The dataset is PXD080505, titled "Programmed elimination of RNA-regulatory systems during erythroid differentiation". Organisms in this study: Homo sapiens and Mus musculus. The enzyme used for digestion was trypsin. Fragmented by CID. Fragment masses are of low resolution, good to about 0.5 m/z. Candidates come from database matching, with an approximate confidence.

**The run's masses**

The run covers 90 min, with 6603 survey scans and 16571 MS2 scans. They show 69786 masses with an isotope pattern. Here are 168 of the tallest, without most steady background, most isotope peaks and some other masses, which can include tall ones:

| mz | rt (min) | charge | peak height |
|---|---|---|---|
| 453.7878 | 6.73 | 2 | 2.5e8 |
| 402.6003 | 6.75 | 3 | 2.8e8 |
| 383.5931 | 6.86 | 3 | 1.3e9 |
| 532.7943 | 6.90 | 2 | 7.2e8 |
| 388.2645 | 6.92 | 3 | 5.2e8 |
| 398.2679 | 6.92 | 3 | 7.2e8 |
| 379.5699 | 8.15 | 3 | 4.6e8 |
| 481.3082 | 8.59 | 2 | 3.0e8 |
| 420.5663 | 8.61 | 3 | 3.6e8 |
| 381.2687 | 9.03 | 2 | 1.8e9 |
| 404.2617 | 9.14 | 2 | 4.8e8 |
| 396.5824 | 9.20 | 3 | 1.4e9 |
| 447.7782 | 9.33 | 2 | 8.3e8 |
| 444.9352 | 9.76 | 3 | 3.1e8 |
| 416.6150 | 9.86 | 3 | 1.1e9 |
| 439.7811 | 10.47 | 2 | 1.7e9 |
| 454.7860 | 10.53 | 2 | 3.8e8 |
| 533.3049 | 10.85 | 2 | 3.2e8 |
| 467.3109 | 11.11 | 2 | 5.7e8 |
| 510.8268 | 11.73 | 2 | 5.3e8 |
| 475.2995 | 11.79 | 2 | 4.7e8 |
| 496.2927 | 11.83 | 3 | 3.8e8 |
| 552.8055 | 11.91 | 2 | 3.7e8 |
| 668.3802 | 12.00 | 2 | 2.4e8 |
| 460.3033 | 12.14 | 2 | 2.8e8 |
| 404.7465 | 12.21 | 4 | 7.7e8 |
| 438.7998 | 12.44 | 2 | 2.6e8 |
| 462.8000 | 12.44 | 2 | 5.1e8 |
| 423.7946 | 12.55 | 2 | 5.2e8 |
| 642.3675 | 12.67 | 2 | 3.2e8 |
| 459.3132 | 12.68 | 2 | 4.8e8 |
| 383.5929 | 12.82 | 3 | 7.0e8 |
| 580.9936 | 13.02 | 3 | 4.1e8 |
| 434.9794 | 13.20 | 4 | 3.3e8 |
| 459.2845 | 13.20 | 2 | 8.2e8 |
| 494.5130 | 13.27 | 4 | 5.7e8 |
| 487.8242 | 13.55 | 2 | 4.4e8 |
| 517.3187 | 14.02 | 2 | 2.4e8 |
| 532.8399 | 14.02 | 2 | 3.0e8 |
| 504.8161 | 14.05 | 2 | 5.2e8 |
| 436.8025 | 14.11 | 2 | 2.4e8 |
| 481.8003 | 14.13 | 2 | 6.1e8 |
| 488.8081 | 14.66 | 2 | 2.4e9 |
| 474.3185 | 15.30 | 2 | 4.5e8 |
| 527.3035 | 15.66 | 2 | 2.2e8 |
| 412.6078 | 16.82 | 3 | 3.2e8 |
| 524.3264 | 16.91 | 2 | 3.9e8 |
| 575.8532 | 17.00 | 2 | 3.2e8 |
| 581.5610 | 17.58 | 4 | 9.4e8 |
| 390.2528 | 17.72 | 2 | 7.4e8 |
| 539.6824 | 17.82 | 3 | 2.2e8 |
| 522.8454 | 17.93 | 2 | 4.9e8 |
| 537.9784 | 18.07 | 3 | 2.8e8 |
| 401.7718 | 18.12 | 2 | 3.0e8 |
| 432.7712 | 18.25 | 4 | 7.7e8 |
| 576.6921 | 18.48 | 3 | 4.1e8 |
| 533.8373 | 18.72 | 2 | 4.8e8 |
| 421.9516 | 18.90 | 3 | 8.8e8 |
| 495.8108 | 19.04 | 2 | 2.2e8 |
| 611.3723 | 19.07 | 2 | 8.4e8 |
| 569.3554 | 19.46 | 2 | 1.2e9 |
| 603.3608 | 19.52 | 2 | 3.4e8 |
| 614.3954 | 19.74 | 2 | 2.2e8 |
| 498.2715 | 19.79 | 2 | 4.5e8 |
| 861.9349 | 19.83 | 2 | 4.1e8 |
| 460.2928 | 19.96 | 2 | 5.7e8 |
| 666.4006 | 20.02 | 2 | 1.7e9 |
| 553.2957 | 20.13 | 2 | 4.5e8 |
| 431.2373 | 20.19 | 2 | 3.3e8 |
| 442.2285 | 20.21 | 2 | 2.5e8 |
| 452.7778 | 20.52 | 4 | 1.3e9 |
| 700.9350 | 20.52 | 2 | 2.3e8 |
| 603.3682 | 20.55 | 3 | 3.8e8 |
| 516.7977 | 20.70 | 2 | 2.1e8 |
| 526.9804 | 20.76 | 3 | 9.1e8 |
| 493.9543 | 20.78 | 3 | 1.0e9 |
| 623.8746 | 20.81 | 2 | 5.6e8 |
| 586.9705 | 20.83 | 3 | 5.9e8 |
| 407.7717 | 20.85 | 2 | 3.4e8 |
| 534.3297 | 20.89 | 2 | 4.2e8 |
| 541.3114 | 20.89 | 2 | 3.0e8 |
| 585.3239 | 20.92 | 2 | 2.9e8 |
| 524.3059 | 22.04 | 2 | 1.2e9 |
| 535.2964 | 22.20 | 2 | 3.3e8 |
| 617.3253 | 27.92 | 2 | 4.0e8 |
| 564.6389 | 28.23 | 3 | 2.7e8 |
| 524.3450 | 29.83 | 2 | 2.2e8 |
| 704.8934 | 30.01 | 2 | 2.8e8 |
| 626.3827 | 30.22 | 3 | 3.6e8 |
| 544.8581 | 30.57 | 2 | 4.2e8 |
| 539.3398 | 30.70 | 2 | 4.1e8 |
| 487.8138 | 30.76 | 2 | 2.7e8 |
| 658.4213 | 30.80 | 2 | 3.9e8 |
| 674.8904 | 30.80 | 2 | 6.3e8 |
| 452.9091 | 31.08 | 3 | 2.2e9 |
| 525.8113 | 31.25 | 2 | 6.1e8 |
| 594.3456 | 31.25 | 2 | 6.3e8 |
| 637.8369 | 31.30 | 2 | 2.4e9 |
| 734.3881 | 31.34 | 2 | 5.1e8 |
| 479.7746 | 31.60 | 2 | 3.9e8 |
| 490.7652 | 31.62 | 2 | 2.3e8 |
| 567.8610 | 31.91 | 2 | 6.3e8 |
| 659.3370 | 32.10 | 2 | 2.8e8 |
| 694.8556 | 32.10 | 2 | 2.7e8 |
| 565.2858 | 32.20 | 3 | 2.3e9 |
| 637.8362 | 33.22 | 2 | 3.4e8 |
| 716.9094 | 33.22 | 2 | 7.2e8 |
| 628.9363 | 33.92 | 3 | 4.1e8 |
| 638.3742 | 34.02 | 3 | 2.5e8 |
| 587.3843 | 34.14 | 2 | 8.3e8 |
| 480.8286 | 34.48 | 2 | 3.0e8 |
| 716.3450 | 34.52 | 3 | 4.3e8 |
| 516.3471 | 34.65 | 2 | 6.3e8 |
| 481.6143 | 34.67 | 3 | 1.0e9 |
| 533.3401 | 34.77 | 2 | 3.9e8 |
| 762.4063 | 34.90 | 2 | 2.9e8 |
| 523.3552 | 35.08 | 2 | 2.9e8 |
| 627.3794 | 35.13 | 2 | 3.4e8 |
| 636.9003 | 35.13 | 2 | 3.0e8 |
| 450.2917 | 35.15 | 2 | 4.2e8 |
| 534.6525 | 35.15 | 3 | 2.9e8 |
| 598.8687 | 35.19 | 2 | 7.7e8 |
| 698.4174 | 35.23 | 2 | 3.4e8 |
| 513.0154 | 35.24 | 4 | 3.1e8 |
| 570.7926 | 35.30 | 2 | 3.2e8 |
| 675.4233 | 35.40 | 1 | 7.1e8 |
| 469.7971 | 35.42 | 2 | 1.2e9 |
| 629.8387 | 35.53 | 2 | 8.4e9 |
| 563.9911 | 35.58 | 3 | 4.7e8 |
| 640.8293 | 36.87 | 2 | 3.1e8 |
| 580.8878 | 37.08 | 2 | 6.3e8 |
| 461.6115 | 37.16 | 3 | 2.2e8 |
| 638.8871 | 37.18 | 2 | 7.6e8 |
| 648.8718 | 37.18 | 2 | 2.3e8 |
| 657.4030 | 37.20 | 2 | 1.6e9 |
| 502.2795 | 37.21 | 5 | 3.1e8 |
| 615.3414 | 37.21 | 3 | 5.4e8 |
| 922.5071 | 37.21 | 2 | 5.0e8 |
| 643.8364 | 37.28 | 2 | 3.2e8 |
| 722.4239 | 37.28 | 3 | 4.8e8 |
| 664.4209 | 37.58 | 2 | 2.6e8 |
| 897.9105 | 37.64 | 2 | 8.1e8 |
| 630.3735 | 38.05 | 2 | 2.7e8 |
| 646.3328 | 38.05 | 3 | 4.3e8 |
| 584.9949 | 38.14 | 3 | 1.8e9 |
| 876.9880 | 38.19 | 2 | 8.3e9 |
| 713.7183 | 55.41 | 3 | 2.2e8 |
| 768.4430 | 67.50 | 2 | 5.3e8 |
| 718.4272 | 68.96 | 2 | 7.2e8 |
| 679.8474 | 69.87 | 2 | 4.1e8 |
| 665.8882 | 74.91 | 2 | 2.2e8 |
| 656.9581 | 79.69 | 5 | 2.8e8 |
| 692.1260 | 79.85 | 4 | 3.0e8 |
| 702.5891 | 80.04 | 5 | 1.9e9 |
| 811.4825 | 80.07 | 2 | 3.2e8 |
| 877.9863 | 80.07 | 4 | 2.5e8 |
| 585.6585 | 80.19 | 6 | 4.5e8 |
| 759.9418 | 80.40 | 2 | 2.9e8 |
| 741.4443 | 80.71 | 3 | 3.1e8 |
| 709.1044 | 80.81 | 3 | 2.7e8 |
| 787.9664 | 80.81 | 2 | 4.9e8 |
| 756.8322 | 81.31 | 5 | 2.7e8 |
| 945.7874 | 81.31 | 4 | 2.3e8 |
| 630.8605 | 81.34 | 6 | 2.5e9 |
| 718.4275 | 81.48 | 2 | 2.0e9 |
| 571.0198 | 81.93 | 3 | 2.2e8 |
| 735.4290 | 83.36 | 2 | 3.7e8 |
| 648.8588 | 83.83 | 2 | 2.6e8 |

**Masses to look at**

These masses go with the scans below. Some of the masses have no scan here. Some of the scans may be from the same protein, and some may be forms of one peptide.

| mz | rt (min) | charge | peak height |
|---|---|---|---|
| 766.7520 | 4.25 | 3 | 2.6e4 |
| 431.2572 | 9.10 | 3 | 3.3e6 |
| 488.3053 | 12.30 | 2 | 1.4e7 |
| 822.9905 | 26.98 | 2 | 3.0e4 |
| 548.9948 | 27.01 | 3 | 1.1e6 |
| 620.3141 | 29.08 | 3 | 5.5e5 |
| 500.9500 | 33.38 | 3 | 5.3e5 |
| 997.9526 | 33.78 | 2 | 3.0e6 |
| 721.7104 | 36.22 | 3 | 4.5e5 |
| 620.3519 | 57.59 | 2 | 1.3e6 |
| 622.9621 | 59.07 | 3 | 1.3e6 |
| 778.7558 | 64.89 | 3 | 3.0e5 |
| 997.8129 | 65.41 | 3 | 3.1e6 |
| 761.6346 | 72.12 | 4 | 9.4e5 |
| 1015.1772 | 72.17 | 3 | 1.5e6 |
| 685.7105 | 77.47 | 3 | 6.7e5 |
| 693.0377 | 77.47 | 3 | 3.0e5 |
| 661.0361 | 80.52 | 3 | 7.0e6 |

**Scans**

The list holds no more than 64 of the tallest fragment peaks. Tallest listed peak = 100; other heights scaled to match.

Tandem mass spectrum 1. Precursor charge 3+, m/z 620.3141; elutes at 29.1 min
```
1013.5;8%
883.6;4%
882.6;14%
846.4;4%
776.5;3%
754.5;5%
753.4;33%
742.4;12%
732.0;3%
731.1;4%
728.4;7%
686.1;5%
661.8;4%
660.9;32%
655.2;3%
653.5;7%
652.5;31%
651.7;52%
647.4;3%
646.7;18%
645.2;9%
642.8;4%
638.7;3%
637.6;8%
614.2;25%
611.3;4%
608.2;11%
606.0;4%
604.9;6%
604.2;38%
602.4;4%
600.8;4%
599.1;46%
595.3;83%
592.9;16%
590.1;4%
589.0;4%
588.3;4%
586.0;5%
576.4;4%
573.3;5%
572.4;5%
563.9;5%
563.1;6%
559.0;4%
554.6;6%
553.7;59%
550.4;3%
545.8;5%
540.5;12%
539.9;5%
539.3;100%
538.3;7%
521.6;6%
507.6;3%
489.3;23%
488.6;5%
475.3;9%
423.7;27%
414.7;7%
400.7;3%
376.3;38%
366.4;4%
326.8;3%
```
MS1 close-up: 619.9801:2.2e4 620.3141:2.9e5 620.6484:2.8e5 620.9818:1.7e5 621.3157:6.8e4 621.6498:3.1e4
Annotated peaks: y1 +K[+229.1629] (376.3), y2 +Y (539.3), y3 +L (652.5), y4 +T (753.4), y5 +E (882.6), y6 +M (1013.5), y8 2+ +SN (608.2), b3 +[+229.1629]-M[+15.9949]MH (645.2), b5 +SN (846.4), b5 2+ (423.7), b6 2+ +M (489.3), b7 2+ +E (553.7), b8 2+ +T (604.2), b9 2+ +L (660.9), b8-H2O 2+ (595.3), precursor-H2O 3+ (614.2), y3 M+1 (653.5), y4 M+1 (754.5), y5 M+1 (883.6)
Possible peptides:
1. [+229.1629]-M[+15.9949]MHSNMETLYK[+229.1629] 65%
2. [+229.1629]-MM[+15.9949]HSNMETLYK[+229.1629] 30%
The site of the modification is ambiguous.
Source protein: Protein diaphanous homolog 1 (Diaph1, O08808)

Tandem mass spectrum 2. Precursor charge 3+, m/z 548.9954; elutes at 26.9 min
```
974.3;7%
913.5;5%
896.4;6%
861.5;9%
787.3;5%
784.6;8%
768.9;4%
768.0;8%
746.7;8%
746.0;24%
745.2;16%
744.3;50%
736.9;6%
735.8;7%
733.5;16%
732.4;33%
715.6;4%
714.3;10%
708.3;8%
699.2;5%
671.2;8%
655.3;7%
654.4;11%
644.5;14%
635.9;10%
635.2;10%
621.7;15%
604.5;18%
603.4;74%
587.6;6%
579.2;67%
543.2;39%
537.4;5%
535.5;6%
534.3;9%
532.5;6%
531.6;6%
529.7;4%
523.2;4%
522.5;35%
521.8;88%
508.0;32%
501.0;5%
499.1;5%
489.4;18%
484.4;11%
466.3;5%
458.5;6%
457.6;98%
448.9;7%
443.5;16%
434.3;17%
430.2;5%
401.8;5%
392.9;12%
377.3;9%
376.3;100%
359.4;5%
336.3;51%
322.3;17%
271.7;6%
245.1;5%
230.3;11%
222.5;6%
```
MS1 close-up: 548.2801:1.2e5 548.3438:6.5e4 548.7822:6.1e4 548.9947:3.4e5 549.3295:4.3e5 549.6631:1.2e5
Annotated peaks: y1 +K[+229.1629] (376.3), y2 +I (489.4), y4 +GG (603.4), y5 +E (732.4), y6 +E (861.5), b3 2+ +[+229.1629]-RGV (271.7), b4 2+ +E (336.3), b5 +I (784.6), b5 2+ (392.9), b6 +E (913.5), b6 2+ (457.6), b7 2+ +E (521.8), b9 2+ +GG (579.2), b10 2+ +I (635.2), y1-NH3 (359.4), b4-NH3 (654.4), precursor-H2O 3+ (543.2), y1 M+1 (377.3), y4 M+1 (604.5), y5 M+1 (733.5)
Possible peptides:
1. [+229.1629]-RGVEIEEGGIK[+229.1629] 99%
Source protein: Septin-1 (Septin1, P42209)

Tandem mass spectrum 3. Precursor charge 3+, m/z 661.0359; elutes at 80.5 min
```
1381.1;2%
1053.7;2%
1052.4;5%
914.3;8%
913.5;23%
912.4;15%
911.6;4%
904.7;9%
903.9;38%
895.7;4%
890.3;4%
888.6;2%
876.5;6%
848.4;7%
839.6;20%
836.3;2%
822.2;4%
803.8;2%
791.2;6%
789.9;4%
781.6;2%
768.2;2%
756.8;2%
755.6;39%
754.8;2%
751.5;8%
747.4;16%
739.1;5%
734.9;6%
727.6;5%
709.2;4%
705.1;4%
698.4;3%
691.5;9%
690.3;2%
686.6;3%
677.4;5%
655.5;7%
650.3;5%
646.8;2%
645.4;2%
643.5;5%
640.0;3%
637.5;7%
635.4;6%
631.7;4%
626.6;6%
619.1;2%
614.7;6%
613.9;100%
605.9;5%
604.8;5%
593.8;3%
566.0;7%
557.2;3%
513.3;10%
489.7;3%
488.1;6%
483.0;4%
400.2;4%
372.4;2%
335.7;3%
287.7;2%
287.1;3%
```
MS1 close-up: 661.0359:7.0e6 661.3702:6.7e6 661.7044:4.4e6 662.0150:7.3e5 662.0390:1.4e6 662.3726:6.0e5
Annotated peaks: none made
Possible peptides: unassigned

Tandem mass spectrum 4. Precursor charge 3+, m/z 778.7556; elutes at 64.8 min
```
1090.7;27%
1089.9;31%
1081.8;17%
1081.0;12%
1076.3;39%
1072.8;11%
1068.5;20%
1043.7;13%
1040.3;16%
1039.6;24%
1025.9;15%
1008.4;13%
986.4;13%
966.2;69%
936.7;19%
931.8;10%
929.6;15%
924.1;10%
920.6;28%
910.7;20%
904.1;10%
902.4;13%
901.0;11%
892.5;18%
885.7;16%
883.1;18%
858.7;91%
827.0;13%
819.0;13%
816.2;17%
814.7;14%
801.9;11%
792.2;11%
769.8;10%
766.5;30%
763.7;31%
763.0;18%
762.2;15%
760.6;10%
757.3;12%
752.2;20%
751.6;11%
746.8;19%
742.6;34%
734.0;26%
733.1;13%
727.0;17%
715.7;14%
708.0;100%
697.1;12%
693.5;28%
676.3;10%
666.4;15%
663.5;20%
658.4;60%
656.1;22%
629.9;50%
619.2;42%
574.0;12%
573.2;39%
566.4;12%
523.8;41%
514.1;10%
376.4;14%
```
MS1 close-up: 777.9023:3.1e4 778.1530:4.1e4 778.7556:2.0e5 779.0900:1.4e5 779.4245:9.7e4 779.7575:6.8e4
Annotated peaks: y5 (619.2), y10 (1076.3), b5 2+ (523.8), b6 2+ +V (573.2), b7 2+ +L (629.9), b8 2+ +G (658.4), b9 2+ +V (708.0), b10 2+ +S (751.6), b12 2+ +VD (858.7), b14 2+ +SQ (966.2), b15 2+ +F (1039.6), b16 2+ +T (1089.9), b10-H2O 2+ (742.6)
Possible peptides:
1. [+229.1629]-K[+229.1629]LGC[+57.0215]EVLGVSVDSQFTH 99%
Source protein: Peroxiredoxin-2 (Prdx2, Q61171)

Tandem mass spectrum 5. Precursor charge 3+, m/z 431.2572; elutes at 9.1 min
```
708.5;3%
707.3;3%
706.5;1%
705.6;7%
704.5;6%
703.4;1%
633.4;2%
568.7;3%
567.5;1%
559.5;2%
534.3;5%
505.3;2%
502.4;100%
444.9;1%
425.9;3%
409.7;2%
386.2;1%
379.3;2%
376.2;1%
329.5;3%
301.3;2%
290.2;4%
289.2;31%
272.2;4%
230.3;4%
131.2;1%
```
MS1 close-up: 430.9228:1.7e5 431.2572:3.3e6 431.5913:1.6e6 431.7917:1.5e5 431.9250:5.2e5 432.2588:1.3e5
Annotated peaks: y2 +NR (289.2), b3 2+ +[+229.1629]-K[+229.1629]AV (379.3), b5 2+ +MD (502.4), y2-NH3 (272.2)
Possible peptides:
1. [+229.1629]-K[+229.1629]AVMDNR 98%
Source protein: Deubiquitinating protein VCPIP1 (Vcpip1, Q8CDG3)

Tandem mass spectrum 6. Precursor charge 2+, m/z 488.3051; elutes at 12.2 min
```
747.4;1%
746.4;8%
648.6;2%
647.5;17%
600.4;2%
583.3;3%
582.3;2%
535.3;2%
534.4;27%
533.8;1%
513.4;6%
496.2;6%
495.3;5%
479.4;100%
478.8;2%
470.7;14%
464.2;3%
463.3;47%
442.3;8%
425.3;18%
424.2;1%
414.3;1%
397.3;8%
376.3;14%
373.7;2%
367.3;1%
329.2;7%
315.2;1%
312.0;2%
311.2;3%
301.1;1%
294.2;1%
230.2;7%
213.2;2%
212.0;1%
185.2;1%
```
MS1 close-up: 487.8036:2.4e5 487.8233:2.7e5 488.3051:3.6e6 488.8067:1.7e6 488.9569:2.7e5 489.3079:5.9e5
Annotated peaks: y1 +K[+229.1629] (376.3), y2 +S (463.3), y3 +A (534.4), y4 +L (647.5), b2 +QT (230.2), b3 +V (329.2), b4 +L (442.3), b5 +A (513.4), b6 +S (600.4), b3-H2O (311.2), b4-NH3 (425.3), b5-H2O (495.3), b5-NH3 (496.2), b6-NH3 (583.3), precursor-H2O 2+ (479.4), y2 M+1 (464.2), y3 M+1 (535.3), y4 M+1 (648.6)
Possible peptides:
1. QTVLASK[+229.1629] 99%
Source protein: Eukaryotic translation initiation factor 3 subunit C (Eif3c, Q8R1B4)

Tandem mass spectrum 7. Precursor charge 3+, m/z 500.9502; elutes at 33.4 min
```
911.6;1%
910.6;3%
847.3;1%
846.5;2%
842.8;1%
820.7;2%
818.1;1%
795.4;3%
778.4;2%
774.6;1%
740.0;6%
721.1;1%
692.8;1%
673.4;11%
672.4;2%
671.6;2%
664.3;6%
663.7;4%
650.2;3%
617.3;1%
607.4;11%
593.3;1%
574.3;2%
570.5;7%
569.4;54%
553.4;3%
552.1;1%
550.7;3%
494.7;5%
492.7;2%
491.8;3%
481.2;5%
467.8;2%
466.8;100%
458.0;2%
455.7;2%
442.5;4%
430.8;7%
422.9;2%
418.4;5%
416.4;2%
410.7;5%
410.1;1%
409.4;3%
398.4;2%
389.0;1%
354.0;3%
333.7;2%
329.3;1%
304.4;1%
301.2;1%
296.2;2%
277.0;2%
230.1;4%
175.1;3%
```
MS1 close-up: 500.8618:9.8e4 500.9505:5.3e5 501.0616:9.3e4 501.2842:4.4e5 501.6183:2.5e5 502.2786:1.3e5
Annotated peaks: y1 +R (175.1), y5 (569.4), y6 2+ +D[+21.9819] (354.0), y7 2+ +E (418.4), b2 +[+229.1629]-VS (416.4), b3 +H (553.4), b4 2+ +I (333.7), b5 +E (795.4), b6 2+ +D[+21.9819] (466.8), b8 2+ +PA (550.7), b9 2+ +L (607.4), y5 M+1 (570.5)
Possible peptides:
1. [+229.1629]-VSHIEDPALIR and a sodium ion in place of a proton (+21.982 Da), position not fixed by the fragments 90%
Source protein: NADH dehydrogenase [ubiquinone] 1 beta subcomplex subunit 4 (Ndufb4, Q9CQC7)

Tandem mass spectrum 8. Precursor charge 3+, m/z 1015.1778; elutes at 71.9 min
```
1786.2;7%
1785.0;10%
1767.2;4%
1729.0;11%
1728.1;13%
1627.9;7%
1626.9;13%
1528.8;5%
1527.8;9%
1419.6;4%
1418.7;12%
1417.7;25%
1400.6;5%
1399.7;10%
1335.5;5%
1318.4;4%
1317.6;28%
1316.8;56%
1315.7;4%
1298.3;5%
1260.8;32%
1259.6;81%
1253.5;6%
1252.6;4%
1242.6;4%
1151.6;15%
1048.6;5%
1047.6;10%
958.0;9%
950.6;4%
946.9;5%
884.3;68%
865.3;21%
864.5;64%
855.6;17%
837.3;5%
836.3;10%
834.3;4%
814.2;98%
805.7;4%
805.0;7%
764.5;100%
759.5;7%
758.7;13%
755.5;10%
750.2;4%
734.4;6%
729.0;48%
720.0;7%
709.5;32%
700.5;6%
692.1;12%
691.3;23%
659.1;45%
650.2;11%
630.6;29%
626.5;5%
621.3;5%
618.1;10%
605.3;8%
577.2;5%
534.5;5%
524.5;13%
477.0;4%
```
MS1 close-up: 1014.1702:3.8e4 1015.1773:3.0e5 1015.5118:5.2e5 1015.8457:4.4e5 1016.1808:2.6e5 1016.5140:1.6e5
Annotated peaks: y3 +GTK[+229.1629] (534.5), y4 +A (605.3), y5 +E (734.4), y7 +SE (950.6), y8 2+ +P (524.5), y10 +PD (1259.6), y10 2+ (630.6), y11 +G (1316.8), y11 2+ (659.1), y12 +T (1417.7), y13 2+ +V (758.7), y17 2+ (946.9), b4 (650.2), b6 +SV (836.3), b9 +DSL (1151.6), b10 +T (1252.6), b11 +F (1399.7), b12 2+ +G (729.0), b13 +A (1527.8), b13 2+ (764.5), b14 +V (1626.9), b14 2+ (814.2), b15 +T (1728.1), b15 2+ (864.5), b16 +G (1785.0), y10-NH3 (1242.6), y13-H2O 2+ (750.2), b13-H2O 2+ (755.5), b14-H2O 2+ (805.0), b15-H2O 2+ (855.6), b16-H2O 2+ (884.3), y12 2+ or a5 (709.5), y8 or b19 2+ (1047.6), b6 M+1 (837.3), y10 M+1 (1260.8), y11 M+1 (1317.6), y12 M+1 (1418.7), b13 M+1 (1528.8), b14 M+1 (1627.9), b15 M+1 (1729.0)
Possible peptides:
1. [+229.1629]-GYEASVDSLTFGAVTGPDPSEEAGTK[+229.1629] 99%
Source protein: Protein-glutamine gamma-glutamyltransferase 2 (Tgm2, P21981)

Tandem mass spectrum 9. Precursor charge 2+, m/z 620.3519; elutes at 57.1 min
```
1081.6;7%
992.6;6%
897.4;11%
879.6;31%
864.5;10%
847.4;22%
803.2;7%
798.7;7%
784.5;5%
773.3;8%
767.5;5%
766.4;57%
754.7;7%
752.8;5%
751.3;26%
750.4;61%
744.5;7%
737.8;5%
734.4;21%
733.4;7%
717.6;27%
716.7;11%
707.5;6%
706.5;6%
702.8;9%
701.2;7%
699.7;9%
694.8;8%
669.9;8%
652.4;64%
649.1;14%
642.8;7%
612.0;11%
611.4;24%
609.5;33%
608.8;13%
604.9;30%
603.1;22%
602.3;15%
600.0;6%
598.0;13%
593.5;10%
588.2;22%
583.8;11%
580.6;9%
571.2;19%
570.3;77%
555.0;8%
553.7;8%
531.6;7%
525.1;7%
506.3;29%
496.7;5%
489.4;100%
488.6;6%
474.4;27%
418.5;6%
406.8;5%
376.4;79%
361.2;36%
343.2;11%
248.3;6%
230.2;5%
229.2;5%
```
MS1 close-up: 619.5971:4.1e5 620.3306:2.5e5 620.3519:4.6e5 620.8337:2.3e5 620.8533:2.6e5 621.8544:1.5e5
Annotated peaks: y1 +K[+229.1629] (376.4), y2 +L (489.4), y3 +Y (652.4), y4 +N (766.4), y5 +L (879.6), y6 +I (992.6), y6 2+ (496.7), b2 +C[+57.0215]S (248.3), b3 +I (361.2), b4 +L (474.4), b5 +N (588.2), b7 +YL (864.5), b2-H2O (230.2), b3-H2O (343.2), b5-H2O (570.3), b6-H2O (733.4), b6-NH3 (734.4), b7-NH3 (847.4), precursor-H2O 2+ (611.4), b5-H2O M+1 (571.2), y4 M+1 (767.5)
Possible peptides:
1. C[+57.0215]SILNYLK[+229.1629] 99%
Source protein: Glutamate--cysteine ligase catalytic subunit (Gclc, P97494)

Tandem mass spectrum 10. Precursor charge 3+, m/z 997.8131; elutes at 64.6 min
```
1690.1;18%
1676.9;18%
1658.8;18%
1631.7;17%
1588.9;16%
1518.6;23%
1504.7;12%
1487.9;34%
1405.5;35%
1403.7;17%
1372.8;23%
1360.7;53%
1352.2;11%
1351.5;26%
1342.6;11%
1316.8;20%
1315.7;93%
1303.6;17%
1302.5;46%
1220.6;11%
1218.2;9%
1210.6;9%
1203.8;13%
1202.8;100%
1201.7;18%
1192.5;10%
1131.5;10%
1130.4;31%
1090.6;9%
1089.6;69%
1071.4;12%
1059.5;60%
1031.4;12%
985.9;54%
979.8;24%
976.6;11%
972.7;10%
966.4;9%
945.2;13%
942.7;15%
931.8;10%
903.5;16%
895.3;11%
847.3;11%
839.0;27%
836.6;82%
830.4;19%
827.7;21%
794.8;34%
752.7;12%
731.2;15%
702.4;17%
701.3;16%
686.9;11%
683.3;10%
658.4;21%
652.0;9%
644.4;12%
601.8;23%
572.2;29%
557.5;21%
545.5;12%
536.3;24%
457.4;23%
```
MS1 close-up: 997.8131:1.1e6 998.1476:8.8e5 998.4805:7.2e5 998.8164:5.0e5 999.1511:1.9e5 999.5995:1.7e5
Annotated peaks: y4 (457.4), y5 +D (572.2), y6 +E (701.3), y7 +E (830.4), y8 +D (945.2), y9 +N (1059.5), y10 +A (1130.4), y12 +N[+0.9840]G (1302.5), y12 2+ (652.0), y13 +T (1403.7), y13 2+ (702.4), y14 +T (1504.7), y14 2+ (752.7), y16 2+ +GD (839.0), y17 2+ +L (895.3), y24 2+ (1218.2), b3 +[+229.1629]-LTL (557.5), b4 +S (644.4), b7 +GSD (903.5), b9 +SV (1089.6), b10 +I (1202.8), b11 +L (1315.7), b12 +G (1372.8), b13 +D (1487.9), b14 +T (1588.9), b14 2+ (794.8), b15 +T (1690.1), b17 2+ +N[+0.9840]G (931.8), b22 2+ (1210.6), b25 2+ +DGQ (1360.7), b15-H2O 2+ (836.6), b22-H2O 2+ (1201.7), b9 M+1 (1090.6), y10 M+1 (1131.5), b10 M+1 (1203.8), y12 M+1 (1303.6), b11 M+1 (1316.8)
Possible peptides:
1. [+229.1629]-LTLSGSDSVILGDTTN[+0.9840]GANDEEDGQPR 65%
2. [+229.1629]-LTLSGSDSVILGDTTNGAN[+0.9840]DEEDGQPR 25%
The site of the modification is ambiguous.
Source protein: Serine incorporator 3 (Serinc3, Q9QZI9)

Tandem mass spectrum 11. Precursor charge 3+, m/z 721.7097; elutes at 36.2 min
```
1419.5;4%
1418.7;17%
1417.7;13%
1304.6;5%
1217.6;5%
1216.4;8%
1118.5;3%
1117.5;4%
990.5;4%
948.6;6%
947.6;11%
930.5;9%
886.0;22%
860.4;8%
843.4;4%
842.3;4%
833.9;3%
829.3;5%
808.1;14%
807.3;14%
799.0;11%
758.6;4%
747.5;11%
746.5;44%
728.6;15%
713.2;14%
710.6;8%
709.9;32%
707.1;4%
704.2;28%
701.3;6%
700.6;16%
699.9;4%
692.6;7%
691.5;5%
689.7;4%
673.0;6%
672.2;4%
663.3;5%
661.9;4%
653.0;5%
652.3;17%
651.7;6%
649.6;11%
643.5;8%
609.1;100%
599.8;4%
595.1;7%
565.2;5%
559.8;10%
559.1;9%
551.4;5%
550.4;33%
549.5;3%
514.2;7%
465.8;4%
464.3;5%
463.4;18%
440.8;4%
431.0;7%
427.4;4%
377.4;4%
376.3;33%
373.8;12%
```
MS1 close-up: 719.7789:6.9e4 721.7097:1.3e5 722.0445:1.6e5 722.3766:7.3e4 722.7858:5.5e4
Annotated peaks: y1 +K[+229.1629] (376.3), y2 +S (463.4), y3 +S (550.4), y4 +V (649.6), y5 +P (746.5), y5 2+ (373.8), y6 +N (860.4), y6 2+ (431.0), y7 +S (947.6), b7 (1117.5), b7 2+ (559.1), b8 2+ +V (609.1), b9 2+ +S (652.3), b10 +N (1417.7), b12 2+ +PV (807.3), b9-H2O 2+ (643.5), b10-H2O 2+ (700.6), b4 or y5-H2O (728.6), y1 M+1 (377.4), y2 M+1 (464.3), y3 M+1 (551.4), y5 M+1 (747.5), y7 M+1 (948.6), b7 M+1 (1118.5)
Possible peptides:
1. [+229.1629]-STFYTC[+57.0215]QVSNPVSSK[+229.1629] 99%
Source protein: CD48 antigen (Cd48, P18181)

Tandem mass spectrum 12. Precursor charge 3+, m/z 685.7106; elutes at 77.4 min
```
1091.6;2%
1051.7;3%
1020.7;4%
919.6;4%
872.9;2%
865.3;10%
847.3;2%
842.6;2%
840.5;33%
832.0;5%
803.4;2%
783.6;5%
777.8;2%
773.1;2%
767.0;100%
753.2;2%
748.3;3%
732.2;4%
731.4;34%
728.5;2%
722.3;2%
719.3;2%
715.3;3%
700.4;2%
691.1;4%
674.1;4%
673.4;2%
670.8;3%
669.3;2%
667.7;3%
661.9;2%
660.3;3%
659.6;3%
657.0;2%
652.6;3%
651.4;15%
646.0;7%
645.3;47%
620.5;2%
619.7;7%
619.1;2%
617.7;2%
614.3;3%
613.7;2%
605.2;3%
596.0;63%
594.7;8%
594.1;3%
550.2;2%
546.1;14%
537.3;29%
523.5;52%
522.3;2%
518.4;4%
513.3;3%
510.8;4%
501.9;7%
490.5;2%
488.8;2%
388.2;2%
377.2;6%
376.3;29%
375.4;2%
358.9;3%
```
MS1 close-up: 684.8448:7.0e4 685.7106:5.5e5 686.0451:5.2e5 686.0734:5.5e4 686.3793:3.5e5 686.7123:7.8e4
Annotated peaks: y1 +K[+229.1629] (376.3), y2 +F (523.5), y4 +GA (651.4), y6 +VD (865.3), y8 2+ +AV (518.4), y12 2+ (728.5), b2 +[+229.1629]-SA (388.2), b7 (919.6), b8 +T (1020.7), b9 +A (1091.6), b9 2+ (546.1), b10 2+ +V (596.0), b11 2+ +V (645.3), b13 2+ +DG (731.4), b14 2+ +A (767.0), b15 2+ +F (840.5), b9-H2O 2+ (537.3), y1 M+1 (377.2)
Possible peptides:
1. [+229.1629]-SAPDFTATAVVDGAFK[+229.1629] 99%
Source protein: Peroxiredoxin-2 (Prdx2, Q61171)

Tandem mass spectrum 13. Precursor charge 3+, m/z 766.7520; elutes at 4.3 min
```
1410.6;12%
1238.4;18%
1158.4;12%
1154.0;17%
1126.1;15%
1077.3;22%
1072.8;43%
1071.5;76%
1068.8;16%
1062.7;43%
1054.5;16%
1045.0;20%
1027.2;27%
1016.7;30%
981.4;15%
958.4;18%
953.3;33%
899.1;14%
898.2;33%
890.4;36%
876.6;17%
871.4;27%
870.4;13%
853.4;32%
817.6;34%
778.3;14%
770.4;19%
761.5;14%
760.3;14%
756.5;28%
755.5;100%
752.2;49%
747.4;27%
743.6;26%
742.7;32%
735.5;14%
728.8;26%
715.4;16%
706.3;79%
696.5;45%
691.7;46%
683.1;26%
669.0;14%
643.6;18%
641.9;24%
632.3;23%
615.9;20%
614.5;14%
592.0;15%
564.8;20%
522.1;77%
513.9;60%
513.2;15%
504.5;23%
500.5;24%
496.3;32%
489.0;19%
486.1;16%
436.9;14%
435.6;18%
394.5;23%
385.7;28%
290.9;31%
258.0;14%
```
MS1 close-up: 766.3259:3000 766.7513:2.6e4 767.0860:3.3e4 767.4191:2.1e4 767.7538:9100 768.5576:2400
Annotated peaks: y3 +QQK[+229.1629] (632.3), y4 +Q (760.3), b4 2+ (385.7), b9 (1410.6), b9 2+ (706.3), b4-H2O (752.2), a2 or y2-H2O (486.1), b2 or b6 2+ (513.9), b8 2+ or b3 (641.9), b5 or b12 2+ (898.2)
Possible peptides:
1. [+229.1629]-RQQQQQQQQQQQQK[+229.1629] 95%
Source protein: DENN domain-containing protein 4B (Dennd4b, Q3U1Y4)

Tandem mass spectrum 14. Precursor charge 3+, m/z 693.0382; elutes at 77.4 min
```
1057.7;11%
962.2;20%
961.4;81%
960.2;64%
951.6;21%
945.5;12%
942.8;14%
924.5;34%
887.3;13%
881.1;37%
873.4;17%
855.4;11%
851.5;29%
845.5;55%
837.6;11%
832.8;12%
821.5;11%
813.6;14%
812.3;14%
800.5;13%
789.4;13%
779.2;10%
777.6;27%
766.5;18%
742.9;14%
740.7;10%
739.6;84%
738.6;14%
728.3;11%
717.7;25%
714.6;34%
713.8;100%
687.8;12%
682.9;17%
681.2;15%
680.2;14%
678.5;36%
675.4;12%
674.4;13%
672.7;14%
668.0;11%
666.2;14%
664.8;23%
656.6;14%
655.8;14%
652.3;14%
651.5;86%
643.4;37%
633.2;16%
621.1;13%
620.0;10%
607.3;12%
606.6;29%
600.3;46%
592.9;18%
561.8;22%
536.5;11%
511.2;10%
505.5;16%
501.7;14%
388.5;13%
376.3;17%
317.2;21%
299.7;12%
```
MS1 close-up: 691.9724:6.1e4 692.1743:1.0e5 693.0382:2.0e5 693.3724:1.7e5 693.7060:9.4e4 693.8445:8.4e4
Annotated peaks: none made
Possible peptides: no confident match

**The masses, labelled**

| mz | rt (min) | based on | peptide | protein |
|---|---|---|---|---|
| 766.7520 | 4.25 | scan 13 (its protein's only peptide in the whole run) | [+229.1629]-RQQQQQQQQQQQQK[+229.1629] | Dennd4b (rests on one peptide) |
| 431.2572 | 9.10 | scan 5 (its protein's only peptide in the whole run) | [+229.1629]-K[+229.1629]AVMDNR | Vcpip1 (rests on one peptide) |
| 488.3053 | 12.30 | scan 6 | QTVLASK[+229.1629] | Eif3c |
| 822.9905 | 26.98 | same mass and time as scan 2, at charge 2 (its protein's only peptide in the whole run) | [+229.1629]-RGVEIEEGGIK[+229.1629] | Septin1 (rests on one peptide) |
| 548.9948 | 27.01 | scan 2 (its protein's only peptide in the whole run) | [+229.1629]-RGVEIEEGGIK[+229.1629] | Septin1 (rests on one peptide) |
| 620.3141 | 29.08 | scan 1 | [+229.1629]-M[+15.9949]MHSNMETLYK[+229.1629] (site uncertain) | Diaph1 |
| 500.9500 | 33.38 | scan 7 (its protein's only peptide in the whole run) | [+229.1629]-VSHIEDPALIR + a sodium ion in place of a proton (+21.982 Da) (site open) | Ndufb4 (rests on one peptide) |
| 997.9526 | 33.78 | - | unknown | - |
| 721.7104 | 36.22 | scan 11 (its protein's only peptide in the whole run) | [+229.1629]-STFYTC[+57.0215]QVSNPVSSK[+229.1629] | Cd48 (rests on one peptide) |
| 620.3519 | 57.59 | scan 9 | C[+57.0215]SILNYLK[+229.1629] | Gclc |
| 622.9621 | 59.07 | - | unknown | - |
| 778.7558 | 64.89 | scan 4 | [+229.1629]-K[+229.1629]LGC[+57.0215]EVLGVSVDSQFTH | Prdx2 |
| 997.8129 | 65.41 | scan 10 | [+229.1629]-LTLSGSDSVILGDTTN[+0.9840]GANDEEDGQPR (site uncertain) | Serinc3 |
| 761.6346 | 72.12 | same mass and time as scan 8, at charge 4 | [+229.1629]-GYEASVDSLTFGAVTGPDPSEEAGTK[+229.1629] | Tgm2 |
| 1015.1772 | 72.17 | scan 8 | [+229.1629]-GYEASVDSLTFGAVTGPDPSEEAGTK[+229.1629] | Tgm2 |
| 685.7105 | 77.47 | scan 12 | [+229.1629]-SAPDFTATAVVDGAFK[+229.1629] | Prdx2 |
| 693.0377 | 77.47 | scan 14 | unknown | - |
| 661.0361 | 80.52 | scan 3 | unknown | - |

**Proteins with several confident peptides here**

- Scans 4 and 12: 2 peptides of Peroxiredoxin-2 (Prdx2, Q61171). These scans cover residues 11-26 and 67-83 of its 198 residues.